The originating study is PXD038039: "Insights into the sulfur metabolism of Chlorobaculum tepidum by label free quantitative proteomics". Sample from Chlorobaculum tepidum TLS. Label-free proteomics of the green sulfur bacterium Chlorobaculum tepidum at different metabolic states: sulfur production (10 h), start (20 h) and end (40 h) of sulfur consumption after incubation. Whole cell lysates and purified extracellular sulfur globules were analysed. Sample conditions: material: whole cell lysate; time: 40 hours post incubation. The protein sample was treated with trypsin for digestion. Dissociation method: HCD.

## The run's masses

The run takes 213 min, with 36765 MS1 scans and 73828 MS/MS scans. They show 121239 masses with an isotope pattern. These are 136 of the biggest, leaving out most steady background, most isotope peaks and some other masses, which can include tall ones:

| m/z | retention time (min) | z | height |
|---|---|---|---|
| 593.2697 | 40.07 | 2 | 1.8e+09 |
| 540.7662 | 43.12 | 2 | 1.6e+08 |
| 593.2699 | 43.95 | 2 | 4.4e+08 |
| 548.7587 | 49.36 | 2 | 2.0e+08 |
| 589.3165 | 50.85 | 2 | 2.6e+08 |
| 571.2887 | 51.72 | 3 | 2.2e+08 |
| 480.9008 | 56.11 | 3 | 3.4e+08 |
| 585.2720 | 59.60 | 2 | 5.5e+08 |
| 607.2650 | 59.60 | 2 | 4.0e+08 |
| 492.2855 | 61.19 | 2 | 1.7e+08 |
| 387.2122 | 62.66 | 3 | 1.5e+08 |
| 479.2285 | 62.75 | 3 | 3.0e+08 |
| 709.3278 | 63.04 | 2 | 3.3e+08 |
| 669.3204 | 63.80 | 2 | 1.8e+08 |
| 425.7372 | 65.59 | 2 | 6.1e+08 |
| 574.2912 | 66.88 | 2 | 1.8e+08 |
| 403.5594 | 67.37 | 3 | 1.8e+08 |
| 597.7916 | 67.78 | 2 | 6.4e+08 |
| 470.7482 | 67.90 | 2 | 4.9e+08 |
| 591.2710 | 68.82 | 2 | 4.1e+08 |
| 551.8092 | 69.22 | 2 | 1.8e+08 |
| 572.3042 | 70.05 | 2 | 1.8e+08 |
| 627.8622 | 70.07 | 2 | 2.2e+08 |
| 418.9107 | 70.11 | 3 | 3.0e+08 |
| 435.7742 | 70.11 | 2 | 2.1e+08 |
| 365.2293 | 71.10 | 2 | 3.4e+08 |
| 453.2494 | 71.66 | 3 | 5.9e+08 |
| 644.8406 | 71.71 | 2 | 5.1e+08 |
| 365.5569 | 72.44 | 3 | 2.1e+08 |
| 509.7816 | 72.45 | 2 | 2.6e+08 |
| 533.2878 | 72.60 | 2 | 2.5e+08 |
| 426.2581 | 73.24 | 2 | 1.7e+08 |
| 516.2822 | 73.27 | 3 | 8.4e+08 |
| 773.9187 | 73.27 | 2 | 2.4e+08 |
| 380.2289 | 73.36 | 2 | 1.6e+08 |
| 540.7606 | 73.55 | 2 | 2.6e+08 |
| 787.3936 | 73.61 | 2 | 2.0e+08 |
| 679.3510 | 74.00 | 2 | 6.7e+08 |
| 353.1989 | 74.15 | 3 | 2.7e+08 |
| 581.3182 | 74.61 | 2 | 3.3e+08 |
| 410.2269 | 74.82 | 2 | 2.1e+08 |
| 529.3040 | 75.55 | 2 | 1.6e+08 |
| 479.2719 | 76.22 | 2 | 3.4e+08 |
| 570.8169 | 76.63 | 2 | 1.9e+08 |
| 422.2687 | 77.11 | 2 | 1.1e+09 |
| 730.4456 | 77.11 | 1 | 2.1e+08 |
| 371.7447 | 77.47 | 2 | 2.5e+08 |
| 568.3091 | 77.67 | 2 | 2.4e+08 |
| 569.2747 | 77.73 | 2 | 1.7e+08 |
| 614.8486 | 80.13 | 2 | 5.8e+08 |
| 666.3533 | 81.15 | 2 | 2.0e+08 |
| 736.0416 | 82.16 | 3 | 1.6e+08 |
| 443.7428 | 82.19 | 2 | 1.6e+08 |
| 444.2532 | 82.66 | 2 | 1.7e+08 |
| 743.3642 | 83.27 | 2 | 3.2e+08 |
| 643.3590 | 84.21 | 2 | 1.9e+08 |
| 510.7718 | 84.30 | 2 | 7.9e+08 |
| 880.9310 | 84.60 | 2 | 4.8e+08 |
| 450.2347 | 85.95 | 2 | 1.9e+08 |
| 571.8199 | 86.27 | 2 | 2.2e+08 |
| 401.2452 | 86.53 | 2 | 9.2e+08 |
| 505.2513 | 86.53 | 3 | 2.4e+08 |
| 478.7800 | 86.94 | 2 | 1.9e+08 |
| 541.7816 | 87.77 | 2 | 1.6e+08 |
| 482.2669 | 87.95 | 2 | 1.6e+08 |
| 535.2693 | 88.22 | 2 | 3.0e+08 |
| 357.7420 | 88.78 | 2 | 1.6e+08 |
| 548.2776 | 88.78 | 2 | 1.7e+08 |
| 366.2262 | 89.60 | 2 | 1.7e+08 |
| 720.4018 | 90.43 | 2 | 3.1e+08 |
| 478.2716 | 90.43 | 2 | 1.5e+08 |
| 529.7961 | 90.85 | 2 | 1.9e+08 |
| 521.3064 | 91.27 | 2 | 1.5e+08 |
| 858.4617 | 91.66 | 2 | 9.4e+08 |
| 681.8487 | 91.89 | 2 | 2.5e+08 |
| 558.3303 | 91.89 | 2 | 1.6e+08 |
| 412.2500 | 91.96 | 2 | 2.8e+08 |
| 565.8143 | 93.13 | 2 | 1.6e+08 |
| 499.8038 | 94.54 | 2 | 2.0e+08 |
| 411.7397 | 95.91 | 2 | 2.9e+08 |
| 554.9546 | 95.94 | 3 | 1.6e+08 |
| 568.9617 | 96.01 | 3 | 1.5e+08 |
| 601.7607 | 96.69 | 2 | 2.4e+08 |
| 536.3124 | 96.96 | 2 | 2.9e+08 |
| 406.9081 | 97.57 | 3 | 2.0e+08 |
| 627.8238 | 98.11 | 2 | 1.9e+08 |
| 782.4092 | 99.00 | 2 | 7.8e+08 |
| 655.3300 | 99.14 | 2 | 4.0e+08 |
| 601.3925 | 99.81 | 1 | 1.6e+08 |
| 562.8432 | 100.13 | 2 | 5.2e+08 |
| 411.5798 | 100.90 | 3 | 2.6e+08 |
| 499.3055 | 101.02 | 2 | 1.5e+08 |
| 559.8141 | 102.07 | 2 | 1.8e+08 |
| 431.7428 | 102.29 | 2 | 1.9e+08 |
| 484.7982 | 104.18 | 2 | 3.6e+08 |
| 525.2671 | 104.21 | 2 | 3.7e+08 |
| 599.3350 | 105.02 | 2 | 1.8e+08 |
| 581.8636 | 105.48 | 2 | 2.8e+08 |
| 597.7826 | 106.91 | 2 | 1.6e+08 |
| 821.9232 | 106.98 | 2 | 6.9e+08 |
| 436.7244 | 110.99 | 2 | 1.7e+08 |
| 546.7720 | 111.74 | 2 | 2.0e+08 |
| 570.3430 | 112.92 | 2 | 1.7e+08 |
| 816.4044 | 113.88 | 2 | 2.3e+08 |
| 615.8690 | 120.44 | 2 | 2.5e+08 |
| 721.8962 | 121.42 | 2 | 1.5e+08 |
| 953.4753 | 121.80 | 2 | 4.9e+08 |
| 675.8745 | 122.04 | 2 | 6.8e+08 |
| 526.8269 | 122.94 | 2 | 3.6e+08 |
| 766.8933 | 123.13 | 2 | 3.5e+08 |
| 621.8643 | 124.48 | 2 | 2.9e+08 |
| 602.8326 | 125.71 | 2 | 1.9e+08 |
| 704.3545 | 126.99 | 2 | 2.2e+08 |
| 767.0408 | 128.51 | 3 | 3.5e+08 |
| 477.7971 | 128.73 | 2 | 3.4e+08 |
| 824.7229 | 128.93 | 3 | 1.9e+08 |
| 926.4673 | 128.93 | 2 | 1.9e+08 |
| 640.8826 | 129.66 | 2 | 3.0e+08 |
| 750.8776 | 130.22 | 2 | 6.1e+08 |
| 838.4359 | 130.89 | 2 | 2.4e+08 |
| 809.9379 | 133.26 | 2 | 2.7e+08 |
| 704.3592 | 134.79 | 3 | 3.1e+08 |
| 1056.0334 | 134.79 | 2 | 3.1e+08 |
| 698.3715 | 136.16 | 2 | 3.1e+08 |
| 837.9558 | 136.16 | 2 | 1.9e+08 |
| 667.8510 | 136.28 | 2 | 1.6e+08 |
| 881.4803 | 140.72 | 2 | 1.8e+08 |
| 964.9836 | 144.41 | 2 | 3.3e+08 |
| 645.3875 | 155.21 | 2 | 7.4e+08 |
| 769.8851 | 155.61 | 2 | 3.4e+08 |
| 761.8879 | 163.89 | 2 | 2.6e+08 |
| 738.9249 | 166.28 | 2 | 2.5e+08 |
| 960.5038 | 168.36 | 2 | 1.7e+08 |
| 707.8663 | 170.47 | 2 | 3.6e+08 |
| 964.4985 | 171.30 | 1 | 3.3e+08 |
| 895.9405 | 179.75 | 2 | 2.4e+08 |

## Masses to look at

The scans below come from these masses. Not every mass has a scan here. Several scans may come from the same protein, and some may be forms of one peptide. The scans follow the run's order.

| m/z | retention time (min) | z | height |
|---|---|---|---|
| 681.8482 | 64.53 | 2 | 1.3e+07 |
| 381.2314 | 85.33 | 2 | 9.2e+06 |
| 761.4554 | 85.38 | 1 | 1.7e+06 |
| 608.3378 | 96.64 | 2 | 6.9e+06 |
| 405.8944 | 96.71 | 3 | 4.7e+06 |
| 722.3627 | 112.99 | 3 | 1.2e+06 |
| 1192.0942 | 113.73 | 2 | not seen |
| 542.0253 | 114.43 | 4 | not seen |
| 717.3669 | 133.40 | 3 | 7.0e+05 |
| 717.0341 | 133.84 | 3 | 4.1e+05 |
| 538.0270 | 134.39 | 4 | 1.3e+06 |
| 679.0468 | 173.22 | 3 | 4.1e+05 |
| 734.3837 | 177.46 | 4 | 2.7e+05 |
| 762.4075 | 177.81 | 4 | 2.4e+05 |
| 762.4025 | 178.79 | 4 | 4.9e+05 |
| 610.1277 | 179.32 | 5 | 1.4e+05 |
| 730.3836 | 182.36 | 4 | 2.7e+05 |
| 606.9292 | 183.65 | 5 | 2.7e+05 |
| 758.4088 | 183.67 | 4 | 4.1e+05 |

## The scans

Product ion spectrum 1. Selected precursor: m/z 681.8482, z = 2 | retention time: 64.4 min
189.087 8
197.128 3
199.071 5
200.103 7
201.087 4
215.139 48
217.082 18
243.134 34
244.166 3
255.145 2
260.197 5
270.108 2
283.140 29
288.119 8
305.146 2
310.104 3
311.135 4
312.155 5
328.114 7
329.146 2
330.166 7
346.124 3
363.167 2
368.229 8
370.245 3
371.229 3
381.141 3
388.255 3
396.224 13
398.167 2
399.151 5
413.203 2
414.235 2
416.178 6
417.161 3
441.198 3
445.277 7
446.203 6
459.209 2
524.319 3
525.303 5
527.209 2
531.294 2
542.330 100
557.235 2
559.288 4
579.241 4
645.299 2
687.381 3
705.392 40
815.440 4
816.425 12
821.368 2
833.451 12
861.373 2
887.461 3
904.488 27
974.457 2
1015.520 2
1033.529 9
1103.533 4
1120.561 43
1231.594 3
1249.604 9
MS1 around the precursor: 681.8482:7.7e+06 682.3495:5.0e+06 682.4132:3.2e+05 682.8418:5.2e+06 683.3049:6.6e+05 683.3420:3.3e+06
ID: IESEAQYPGQIK
Match confidence: 99%
Assigned peaks:
- 189.087: int. ES-CO
- 199.071: int. ES-H2O
- 200.103: int. AQ
- 201.087: int. EA
- 215.139: a_2
- 217.082: int. ES
- 243.134: b_2
- 260.197: y_2
- 270.108: int. SEA-H2O
- 283.140: int. PGQ
- 288.119: int. SEA
- 311.135: int. EAQ-H2O
- 312.155: b_3-H2O
- 328.114: int. ESE-H2O
- 329.146: int. EAQ
- 330.166: b_3
- 346.124: int. ESE
- 363.167: int. AQY
- 370.245: y_3-H2O
- 371.229: y_3-NH3
- 388.255: y_3
- 396.224: int. PGQI
- 416.178: int. SEAQ
- 417.161: int. ESEA
- 441.198: b_4-H2O
- 445.277: y_4
- 446.203: int. QYPG
- 459.209: b_4
- 525.303: y_5-NH3
- 542.330: y_5
- 705.392: y_6
- 816.425: y_7-NH3
- 821.368: b_7
- 833.451: y_7
- 887.461: y_8-NH3
- 904.488: y_8
- 1015.520: y_9-H2O
- 1033.529: y_9
- 1103.533: y_10-NH3
- 1120.561: y_10
- 1231.594: y_11-H2O
- 1249.604: y_11

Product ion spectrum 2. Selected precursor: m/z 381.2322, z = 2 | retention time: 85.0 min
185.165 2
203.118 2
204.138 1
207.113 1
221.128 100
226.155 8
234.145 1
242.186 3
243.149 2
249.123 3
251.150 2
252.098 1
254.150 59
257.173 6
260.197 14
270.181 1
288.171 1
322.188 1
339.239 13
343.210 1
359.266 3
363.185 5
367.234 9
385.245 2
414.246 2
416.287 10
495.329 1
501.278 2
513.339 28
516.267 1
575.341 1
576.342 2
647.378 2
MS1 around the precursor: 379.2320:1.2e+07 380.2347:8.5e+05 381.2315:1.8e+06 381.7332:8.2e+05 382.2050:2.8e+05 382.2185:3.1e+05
ID: TFPGVIK
Match confidence: 98%
Assigned peaks:
- 221.128: a_2
- 242.186: y_2-H2O
- 249.123: b_2
- 254.150: int. PGV
- 257.173: y_5^2+
- 260.197: y_2
- 270.181: int. GVI
- 359.266: y_3
- 367.234: int. PGVI
- 416.287: y_4
- 513.339: y_5

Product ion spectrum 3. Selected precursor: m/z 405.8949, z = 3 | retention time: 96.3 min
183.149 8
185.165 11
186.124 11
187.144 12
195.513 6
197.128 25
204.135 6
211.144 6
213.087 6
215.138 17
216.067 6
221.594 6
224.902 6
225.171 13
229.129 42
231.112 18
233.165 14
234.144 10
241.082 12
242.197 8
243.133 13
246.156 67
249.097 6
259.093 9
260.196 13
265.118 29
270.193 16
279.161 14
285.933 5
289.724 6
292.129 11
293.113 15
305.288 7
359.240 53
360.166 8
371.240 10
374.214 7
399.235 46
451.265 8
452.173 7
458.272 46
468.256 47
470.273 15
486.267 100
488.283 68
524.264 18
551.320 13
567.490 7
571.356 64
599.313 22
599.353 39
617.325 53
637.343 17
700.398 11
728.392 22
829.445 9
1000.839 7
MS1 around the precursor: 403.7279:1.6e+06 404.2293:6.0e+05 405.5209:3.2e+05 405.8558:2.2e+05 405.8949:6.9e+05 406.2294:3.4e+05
ID: RLESLEEIAR
Match confidence: 99%
Assigned peaks:
- 215.138: int. LE-CO
- 229.129: y_2-NH3
- 241.082: int. EE-H2O
- 242.197: a_2
- 243.133: int. LE
- 246.156: y_2
- 259.093: int. EE
- 270.193: b_2
- 359.240: y_3
- 371.240: a_3
- 399.235: b_3
- 458.272: a_4
- 468.256: b_4-H2O
- 470.273: y_4-H2O
- 486.267: b_4
- 488.283: y_4
- 571.356: a_5
- 599.313: y_5-H2O
- 599.353: b_5
- 617.325: y_5
- 700.398: a_6
- 728.392: b_6

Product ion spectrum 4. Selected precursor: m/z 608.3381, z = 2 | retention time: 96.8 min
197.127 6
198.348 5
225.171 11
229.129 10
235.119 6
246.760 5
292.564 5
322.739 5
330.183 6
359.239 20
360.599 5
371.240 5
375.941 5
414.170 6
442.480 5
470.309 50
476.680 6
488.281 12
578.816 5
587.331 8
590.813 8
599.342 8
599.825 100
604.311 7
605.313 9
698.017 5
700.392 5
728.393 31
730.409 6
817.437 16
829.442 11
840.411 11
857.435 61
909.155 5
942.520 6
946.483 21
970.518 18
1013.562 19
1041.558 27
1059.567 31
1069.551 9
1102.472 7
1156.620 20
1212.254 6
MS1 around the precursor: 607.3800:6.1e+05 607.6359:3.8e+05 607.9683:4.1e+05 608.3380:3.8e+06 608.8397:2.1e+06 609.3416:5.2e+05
The same neutral mass as scan 3, in a different charge state. Shared peaks include scan 3's b_6, y_3 and y_4.
ID: RLESLEEIAR
Match confidence: 99%
Assigned peaks:
- 229.129: y_2-NH3
- 359.239: y_3
- 371.240: a_3
- 488.281: y_4
- 599.825: precursor-NH3^2+
- 700.392: a_6
- 728.393: b_6
- 730.409: y_6
- 817.437: y_7
- 829.442: a_7
- 840.411: b_7-NH3
- 857.435: b_7
- 942.520: a_8
- 946.483: y_8
- 970.518: b_8
- 1013.562: a_9
- 1041.558: b_9
- 1059.567: y_9

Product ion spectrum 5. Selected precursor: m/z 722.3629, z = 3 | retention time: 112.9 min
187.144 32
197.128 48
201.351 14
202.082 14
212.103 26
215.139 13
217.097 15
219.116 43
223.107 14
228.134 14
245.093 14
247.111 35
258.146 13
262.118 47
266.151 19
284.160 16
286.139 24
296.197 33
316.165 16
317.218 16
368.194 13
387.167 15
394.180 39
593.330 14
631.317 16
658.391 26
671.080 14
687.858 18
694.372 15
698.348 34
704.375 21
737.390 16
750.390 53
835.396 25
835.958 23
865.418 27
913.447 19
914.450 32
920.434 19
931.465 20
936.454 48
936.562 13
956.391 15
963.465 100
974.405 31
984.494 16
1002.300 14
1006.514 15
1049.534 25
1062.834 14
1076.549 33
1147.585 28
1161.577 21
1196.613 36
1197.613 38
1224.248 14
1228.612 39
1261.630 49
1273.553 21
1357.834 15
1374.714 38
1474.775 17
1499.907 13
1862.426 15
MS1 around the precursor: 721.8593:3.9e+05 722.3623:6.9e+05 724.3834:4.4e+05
ID: FNM[Oxidation]SPVVLNAIGAHHGEVEK
Match confidence: 90%
Assigned peaks:
- 245.093: b_2-NH3
- 258.146: y_2-H2O
- 262.118: b_2
- 266.151: int. SPV-H2O
- 284.160: int. SPV
- 286.139: int. GEV
- 296.197: int. PVV
- 631.317: y_12^2+
- 687.858: y_13^2+
- 698.348: y_6
- 737.390: y_14^2+
- 963.465: y_9
- 1076.549: y_10
- 1147.585: y_11
- 1261.630: y_12
- 1374.714: y_13
Probable co-eluting peptide: M[Oxidation]VFIADYGAGNLR [z=2] - b_2 247.111, b_3 394.180, y_7 750.390, y_8 865.418, y_9 936.454, y_10 1049.534, y_11 1196.613

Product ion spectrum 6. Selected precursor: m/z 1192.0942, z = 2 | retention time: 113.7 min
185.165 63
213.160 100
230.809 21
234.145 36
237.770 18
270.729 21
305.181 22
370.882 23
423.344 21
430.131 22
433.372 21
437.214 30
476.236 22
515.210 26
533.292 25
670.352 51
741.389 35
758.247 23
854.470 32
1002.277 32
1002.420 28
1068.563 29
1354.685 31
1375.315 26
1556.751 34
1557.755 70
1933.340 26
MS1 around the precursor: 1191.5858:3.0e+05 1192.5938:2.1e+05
ID: VIVEGDNVSDSQADVLAHDIASK as its M+1 isotope
Match confidence: 90%
Assigned peaks:
- 185.165: a_2
- 213.160: b_2
- 234.145: y_2
- 305.181: y_3
- 437.214: int. LAHD
- 533.292: y_5
- 670.352: y_6
- 741.389: y_7
- 854.470: y_8
- 1068.563: y_10
- 1354.685: y_13
- 1556.751: y_15
- 1557.755: y_15 isotope

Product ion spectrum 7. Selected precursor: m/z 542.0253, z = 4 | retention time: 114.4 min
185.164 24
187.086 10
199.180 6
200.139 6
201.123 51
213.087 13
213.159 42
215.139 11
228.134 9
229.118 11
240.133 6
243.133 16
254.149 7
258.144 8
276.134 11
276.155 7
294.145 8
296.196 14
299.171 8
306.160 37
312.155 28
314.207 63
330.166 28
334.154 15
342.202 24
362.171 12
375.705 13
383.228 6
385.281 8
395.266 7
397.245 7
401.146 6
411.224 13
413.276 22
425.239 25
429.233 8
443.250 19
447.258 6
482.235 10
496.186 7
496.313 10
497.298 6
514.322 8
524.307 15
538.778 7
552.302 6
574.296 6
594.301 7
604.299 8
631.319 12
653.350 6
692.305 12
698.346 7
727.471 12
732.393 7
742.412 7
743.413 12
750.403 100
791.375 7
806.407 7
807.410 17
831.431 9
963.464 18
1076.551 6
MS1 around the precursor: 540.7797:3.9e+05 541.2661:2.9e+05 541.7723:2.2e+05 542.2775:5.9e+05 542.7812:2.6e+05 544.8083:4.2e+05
Same neutral mass as scan 5, at another charge, but 2 min later. Recurring here: that scan's y_6, y_9, y_10 and y_12^2+.
ID: FNM[Oxidation]SPVVLNAIGAHHGEVEK
Match confidence: 90%
Assigned peaks:
- 258.144: y_2-H2O
- 276.155: y_2
- 482.235: y_9^2+
- 496.186: b_4
- 538.778: y_10^2+
- 574.296: y_11^2+
- 631.319: y_12^2+
- 692.305: b_6
- 698.346: y_6
- 791.375: b_7
- 963.464: y_9
- 1076.551: y_10

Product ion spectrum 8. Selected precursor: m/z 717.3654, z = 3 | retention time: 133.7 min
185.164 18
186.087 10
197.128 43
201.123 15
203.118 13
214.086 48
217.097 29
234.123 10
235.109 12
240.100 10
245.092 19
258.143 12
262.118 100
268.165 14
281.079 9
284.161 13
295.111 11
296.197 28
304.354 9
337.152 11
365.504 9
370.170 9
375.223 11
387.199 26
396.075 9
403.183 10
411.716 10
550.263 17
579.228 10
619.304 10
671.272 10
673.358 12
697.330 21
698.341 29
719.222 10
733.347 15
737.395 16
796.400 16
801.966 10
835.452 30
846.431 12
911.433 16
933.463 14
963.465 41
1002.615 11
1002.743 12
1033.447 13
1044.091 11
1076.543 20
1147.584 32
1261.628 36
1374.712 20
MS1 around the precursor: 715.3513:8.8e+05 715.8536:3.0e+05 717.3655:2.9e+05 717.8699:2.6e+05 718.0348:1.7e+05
ID: FNMSPVVLNAIGAHHGEVEK as its M+1 isotope
Match confidence: 99%
Assigned peaks:
- 234.123: a_2
- 245.092: b_2-NH3
- 258.143: y_2-H2O
- 262.118: b_2
- 284.161: int. SPV
- 296.197: int. PVV
- 375.223: y_3
- 403.183: int. GAHH
- 698.341: y_6
- 737.395: y_14^2+
- 835.452: y_16^2+
- 963.465: y_9
- 1076.543: y_10
- 1147.584: y_11
- 1261.628: y_12
- 1374.712: y_13

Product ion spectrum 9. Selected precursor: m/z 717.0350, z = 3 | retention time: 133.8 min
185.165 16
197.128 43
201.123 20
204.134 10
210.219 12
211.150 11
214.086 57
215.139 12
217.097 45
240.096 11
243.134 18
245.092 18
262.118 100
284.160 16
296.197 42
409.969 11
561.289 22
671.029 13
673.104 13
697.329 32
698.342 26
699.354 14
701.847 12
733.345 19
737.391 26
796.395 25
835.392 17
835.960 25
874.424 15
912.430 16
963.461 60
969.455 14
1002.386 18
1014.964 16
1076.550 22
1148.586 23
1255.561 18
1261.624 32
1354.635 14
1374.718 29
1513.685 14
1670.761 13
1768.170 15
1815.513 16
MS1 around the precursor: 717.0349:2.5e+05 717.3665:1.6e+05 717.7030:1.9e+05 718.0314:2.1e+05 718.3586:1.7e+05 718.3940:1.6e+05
Relative to scan 5, this peptide measures about 15.98 Da lighter. Recurring here: scan 5's b_2, y_6, y_9, y_10, y_12, y_13 and y_14^2+.
ID: FNMSPVVLNAIGAHHGEVEK
Match confidence: 90%
Assigned peaks:
- 245.092: b_2-NH3
- 262.118: b_2
- 284.160: int. SPV
- 296.197: int. PVV
- 561.289: y_5
- 698.342: y_6
- 737.391: y_14^2+
- 835.392: y_7
- 963.461: y_9
- 1076.550: y_10
- 1261.624: y_12
- 1374.718: y_13

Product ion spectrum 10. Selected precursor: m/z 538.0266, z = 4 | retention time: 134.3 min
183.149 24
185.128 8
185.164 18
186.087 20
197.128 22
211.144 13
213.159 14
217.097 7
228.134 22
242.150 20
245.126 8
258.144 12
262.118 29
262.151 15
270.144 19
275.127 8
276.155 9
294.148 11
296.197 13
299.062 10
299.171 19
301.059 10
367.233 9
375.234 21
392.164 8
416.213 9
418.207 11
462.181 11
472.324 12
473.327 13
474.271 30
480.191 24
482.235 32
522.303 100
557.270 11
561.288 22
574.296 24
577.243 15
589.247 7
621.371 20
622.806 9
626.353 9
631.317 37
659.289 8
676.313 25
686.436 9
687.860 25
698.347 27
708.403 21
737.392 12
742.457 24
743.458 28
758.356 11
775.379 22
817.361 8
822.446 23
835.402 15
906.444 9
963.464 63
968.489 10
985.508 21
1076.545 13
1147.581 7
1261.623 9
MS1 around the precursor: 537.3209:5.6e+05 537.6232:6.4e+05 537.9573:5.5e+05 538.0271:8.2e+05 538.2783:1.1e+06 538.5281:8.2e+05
The same neutral mass as scan 9, at another charge. The peaks in common include scan 9's b_2, y_5, y_6, y_7, y_9, y_10, y_12 and y_14^2+.
ID: FNMSPVVLNAIGAHHGEVEK
Match confidence: 99%
Assigned peaks:
- 185.128: int. AI
- 185.164: int. VL-CO
- 186.087: int. NA
- 197.128: int. PV
- 213.159: int. VL
- 228.134: int. LN
- 242.150: int. AIG
- 258.144: y_2-H2O
- 262.118: b_2
- 275.127: int. HH
- 276.155: y_2
- 296.197: int. PVV
- 299.171: int. LNA
- 418.207: y_7^2+
- 462.181: b_4-H2O
- 480.191: b_4
- 482.235: y_9^2+
- 561.288: y_5
- 574.296: y_11^2+
- 577.243: b_5
- 622.806: y_12-NH3^2+
- 631.317: y_12^2+
- 659.289: b_6-NH3
- 676.313: b_6
- 687.860: y_13^2+
- 698.347: y_6
- 737.392: y_14^2+
- 758.356: b_7-NH3
- 775.379: b_7
- 835.402: y_7
- 906.444: y_8
- 963.464: y_9
- 1076.545: y_10
- 1147.581: y_11
- 1261.623: y_12

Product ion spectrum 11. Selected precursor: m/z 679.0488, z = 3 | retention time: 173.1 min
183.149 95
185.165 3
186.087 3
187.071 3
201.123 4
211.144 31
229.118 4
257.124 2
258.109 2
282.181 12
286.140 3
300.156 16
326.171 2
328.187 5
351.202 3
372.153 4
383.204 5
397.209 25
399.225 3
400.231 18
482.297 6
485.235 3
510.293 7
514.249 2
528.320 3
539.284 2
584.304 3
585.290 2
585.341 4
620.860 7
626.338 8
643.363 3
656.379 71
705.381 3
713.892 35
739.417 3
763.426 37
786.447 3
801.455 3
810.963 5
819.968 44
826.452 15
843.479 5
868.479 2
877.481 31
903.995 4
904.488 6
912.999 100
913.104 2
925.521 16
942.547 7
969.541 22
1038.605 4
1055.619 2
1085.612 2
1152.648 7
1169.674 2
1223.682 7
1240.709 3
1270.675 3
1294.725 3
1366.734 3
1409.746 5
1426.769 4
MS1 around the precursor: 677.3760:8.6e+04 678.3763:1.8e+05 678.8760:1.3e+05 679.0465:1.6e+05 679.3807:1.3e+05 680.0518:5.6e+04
ID: PIADLVDAANIVSLSRPGAR
Match confidence: 99%
Assigned peaks:
- 183.149: a_2
- 186.087: int. AN
- 187.071: int. AD
- 201.123: int. SL
- 211.144: b_2
- 229.118: int. DL
- 257.124: int. AAN
- 258.109: int. DAA
- 282.181: b_3
- 286.140: int. VDA
- 300.156: int. IAD
- 328.187: int. DLV
- 372.153: int. DAAN
- 383.204: y_4-NH3
- 397.209: b_4
- 399.225: int. ADLV
- 400.231: y_4
- 482.297: a_5
- 510.293: b_5
- 528.320: y_10^2+
- 585.341: y_11^2+
- 620.860: y_12^2+
- 626.338: y_6-NH3
- 643.363: y_6
- 656.379: y_13^2+
- 705.381: y_14-NH3^2+
- 713.892: y_14^2+
- 739.417: y_7-NH3
- 763.426: y_15^2+
- 810.963: y_16-H2O^2+
- 819.968: y_16^2+
- 826.452: y_8-NH3
- 843.479: y_8
- 868.479: y_17-H2O^2+
- 877.481: y_17^2+
- 903.995: y_18-H2O^2+
- 904.488: y_18-NH3^2+
- 912.999: y_18^2+
- 925.521: y_9-NH3
- 942.547: y_9
- 969.541: y_19^2+
- 1038.605: y_10-NH3
- 1152.648: y_11-NH3
- 1169.674: y_11
- 1223.682: y_12-NH3
- 1240.709: y_12
- 1294.725: y_13-NH3
- 1409.746: y_14-NH3
- 1426.769: y_14

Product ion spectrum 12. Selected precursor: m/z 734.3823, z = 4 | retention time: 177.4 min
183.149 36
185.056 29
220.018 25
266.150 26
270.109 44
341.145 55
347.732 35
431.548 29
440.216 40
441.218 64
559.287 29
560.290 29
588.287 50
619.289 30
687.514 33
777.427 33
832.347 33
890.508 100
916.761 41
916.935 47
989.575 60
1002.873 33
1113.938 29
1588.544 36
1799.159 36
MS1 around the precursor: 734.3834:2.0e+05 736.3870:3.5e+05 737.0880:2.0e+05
ID: AGLLHDIGLVLPETEM[Oxidation]PHALAGM[Oxidation]EFLK
Match confidence: 60%
Assigned peaks:
- 777.427: b_8
- 890.508: b_9
- 916.935: y_16^2+
- 989.575: b_10

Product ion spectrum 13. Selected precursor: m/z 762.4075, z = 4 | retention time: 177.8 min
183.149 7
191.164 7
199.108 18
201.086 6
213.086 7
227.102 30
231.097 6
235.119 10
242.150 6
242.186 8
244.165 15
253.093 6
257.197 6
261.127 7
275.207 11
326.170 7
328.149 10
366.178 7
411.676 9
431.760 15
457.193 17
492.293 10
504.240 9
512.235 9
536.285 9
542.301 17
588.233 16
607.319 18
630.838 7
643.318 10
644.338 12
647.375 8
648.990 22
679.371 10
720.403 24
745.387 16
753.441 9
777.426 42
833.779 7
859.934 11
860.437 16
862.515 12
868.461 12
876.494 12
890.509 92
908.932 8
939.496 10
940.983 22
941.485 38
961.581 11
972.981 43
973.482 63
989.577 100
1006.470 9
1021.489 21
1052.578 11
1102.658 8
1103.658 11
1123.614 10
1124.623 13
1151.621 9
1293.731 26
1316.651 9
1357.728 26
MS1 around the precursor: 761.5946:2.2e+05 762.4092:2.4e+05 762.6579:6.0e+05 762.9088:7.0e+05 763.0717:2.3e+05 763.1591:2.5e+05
ID: AGLLHDIGLVLPETEMPHALAGM[Oxidation]EFLKK
Match confidence: 99%
Assigned peaks:
- 199.108: int. PE-CO
- 213.086: int. ET-H2O
- 227.102: int. PE
- 231.097: int. ET
- 235.119: int. PH
- 242.150: b_3
- 242.186: int. LK
- 253.093: int. HD
- 257.197: y_2-H2O
- 275.207: y_2
- 328.149: int. PET
- 366.178: int. LHD
- 457.193: int. PETE
- 492.293: b_5
- 588.233: int. PETEM
- 607.319: b_6
- 630.838: y_11^2+
- 647.375: y_5-NH3
- 648.990: y_17^3+
- 679.371: y_12^2+
- 720.403: b_7
- 777.426: b_8
- 859.934: y_15^2+
- 860.437: y_15^2+ isotope
- 862.515: a_9
- 868.461: y_7
- 890.509: b_9
- 939.496: y_8
- 940.983: y_17-CH4SO^2+
- 941.485: y_17-CH4SO^2+ isotope
- 961.581: a_10
- 972.981: y_17^2+
- 973.482: y_17^2+ isotope
- 989.577: b_10
- 1052.578: y_9
- 1102.658: b_11
- 1103.658: b_11 isotope
- 1123.614: y_10
- 1124.623: y_10 isotope
- 1293.731: y_12-CH4SO
- 1357.728: y_12

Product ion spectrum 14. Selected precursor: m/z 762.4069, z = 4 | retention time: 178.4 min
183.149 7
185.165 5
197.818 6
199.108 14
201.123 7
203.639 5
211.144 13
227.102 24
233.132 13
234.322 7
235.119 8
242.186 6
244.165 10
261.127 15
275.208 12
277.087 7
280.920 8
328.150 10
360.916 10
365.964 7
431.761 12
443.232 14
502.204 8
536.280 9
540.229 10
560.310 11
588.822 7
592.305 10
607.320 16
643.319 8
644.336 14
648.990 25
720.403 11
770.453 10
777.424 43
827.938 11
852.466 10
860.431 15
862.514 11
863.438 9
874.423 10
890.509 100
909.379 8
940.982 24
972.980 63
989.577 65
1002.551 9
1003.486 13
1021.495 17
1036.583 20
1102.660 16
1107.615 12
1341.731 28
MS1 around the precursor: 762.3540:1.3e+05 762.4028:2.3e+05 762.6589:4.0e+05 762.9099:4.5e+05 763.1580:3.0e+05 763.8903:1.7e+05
The same precursor as scan 13. A modification may sit on another residue here, which would move the fragments between the two sites. Shared peaks include that scan's b_7, b_8, b_9, b_10, b_11, y_2, y_17^2+ and y_17^3+.
ID: AGLLHDIGLVLPETEM[Oxidation]PHALAGMEFLKK
Match confidence: 90%
Assigned peaks:
- 183.149: int. LP-CO
- 199.108: int. PE-CO
- 211.144: int. LP
- 227.102: int. PE
- 235.119: int. PH
- 242.186: int. LK
- 275.208: y_2
- 277.087: int. EM[Oxidation]
- 328.150: int. PET
- 607.320: b_6
- 648.990: y_17^3+
- 720.403: b_7
- 777.424: b_8
- 852.466: y_7
- 862.514: a_9
- 890.509: b_9
- 940.982: y_17-CH4SO^2+
- 972.980: y_17^2+
- 989.577: b_10
- 1036.583: y_9
- 1102.660: b_11
- 1107.615: y_10
- 1341.731: y_12

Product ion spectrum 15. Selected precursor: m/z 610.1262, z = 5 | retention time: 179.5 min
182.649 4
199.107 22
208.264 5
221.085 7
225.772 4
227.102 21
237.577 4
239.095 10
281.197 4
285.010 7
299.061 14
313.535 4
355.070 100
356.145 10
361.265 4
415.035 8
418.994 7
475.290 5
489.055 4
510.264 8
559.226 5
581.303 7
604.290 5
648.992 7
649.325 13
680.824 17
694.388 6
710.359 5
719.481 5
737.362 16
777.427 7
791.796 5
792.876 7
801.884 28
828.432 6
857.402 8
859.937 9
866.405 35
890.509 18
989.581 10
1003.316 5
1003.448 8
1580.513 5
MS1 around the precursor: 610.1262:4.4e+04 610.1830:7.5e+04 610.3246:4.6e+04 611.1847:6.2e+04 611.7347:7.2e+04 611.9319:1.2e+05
ID: AGLLHDIGLVLPETEMPHALAGM[Oxidation]EFLKK
Match confidence: 35%
Lower-ranked matches: AGLLHDIGLVLPETEM[Oxidation]PHALAGMEFLKK, probability 25%
Assigned peaks, assuming the first:
- 648.992: y_17^3+
- 649.325: y_17^3+ isotope
- 777.427: b_8
- 859.937: y_15^2+
- 890.509: b_9
- 989.581: b_10

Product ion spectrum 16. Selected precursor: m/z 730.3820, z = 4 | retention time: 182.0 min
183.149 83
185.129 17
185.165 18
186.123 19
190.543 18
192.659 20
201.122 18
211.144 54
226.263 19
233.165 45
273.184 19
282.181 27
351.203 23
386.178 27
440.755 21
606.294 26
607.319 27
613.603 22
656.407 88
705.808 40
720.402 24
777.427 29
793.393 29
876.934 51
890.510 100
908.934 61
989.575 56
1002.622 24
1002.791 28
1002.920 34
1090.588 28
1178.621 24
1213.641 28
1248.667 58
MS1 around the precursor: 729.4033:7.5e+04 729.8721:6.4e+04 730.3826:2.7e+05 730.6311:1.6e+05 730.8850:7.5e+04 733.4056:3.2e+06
Compared with scan 14, this peptide measures about 128.10 Da lighter. The peaks in common include scan 14's b_6, b_7, b_8, b_9 and b_10. Shifted by that mass, divided by the ion's charge: that scan's y_12 to 1213.641 (y_11 here), y_17^2+ to 908.934 (y_16^2+ here), y_17^3+ to 606.294 (y_16^3+ here).
ID: AGLLHDIGLVLPETEM[Oxidation]PHALAGMEFLK
Match confidence: 75%
Lower-ranked matches: AGLLHDIGLVLPETEMPHALAGM[Oxidation]EFLK, probability 10%
Assigned peaks, assuming the first:
- 606.294: y_16^3+
- 607.319: b_6
- 720.402: b_7
- 777.427: b_8
- 876.934: y_16-CH4SO^2+
- 890.510: b_9
- 908.934: y_16^2+
- 989.575: b_10
- 1213.641: y_11

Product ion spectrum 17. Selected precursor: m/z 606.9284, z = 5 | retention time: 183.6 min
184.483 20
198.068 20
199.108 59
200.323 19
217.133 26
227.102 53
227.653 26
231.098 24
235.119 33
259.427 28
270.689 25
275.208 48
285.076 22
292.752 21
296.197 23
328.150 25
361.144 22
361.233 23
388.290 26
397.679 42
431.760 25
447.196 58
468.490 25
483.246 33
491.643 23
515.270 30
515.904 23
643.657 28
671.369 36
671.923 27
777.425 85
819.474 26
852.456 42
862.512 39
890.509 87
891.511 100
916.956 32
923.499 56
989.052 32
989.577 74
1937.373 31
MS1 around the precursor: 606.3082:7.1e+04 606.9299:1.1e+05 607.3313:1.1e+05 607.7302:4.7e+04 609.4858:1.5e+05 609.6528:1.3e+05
Relative to scan 14, the neutral mass is about 15.99 Da lighter. Recurring here: scan 14's b_8, b_9, b_10, y_2 and y_7. Shifted by that mass, divided by the ion's charge: scan 14's y_17^3+ to 643.657.
ID: AGLLHDIGLVLPETEMPHALAGMEFLKK
Match confidence: 90%
Assigned peaks:
- 275.208: y_2
- 328.150: int. PET
- 388.290: y_3
- 643.657: y_17^3+
- 671.369: y_12^2+
- 777.425: b_8
- 852.456: y_7
- 862.512: a_9
- 890.509: b_9
- 923.499: y_8
- 989.577: b_10

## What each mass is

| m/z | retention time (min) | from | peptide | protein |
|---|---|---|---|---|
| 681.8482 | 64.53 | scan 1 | IESEAQYPGQIK | rny |
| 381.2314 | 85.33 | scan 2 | TFPGVIK | rny |
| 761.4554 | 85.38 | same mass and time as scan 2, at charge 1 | TFPGVIK | rny |
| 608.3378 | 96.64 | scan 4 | RLESLEEIAR | rny |
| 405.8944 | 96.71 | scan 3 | RLESLEEIAR | rny |
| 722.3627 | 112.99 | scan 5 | FNM[Oxidation]SPVVLNAIGAHHGEVEK | rny |
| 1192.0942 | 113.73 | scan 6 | VIVEGDNVSDSQADVLAHDIASK as its M+1 isotope | rny |
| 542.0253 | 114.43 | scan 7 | FNM[Oxidation]SPVVLNAIGAHHGEVEK | rny |
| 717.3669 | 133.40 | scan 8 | FNMSPVVLNAIGAHHGEVEK as its M+1 isotope | rny |
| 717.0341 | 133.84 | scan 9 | FNMSPVVLNAIGAHHGEVEK | rny |
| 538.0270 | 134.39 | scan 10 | FNMSPVVLNAIGAHHGEVEK | rny |
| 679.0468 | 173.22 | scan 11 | PIADLVDAANIVSLSRPGAR | rny |
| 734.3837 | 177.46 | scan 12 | AGLLHDIGLVLPETEM[Oxidation]PHALAGM[Oxidation]EFLK (uncertain) | rny, if the peptide is right |
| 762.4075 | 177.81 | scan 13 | AGLLHDIGLVLPETEMPHALAGM[Oxidation]EFLKK | rny |
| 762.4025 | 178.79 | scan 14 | AGLLHDIGLVLPETEM[Oxidation]PHALAGMEFLKK | rny |
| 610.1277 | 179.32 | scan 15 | AGLLHDIGLVLPETEMPHALAGM[Oxidation]EFLKK (only a guess) | rny, if the peptide is right |
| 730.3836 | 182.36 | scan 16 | AGLLHDIGLVLPETEM[Oxidation]PHALAGMEFLK (site uncertain) | rny |
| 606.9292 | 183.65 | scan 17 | AGLLHDIGLVLPETEMPHALAGMEFLKK | rny |
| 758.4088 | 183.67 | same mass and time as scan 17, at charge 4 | AGLLHDIGLVLPETEMPHALAGMEFLKK | rny |

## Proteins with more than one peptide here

- Scans 1, 2, 3, 4, 5, 6, 7, 8, 9, 10, 11, 13, 14, 16 and 17: 8 peptides of Ribonuclease Y (rny, Q8KEF5). These scans cover residues 368-415, 418-437, 448-464 and 476-510 of its 524 residues. Scans 12 and 15 may belong here too.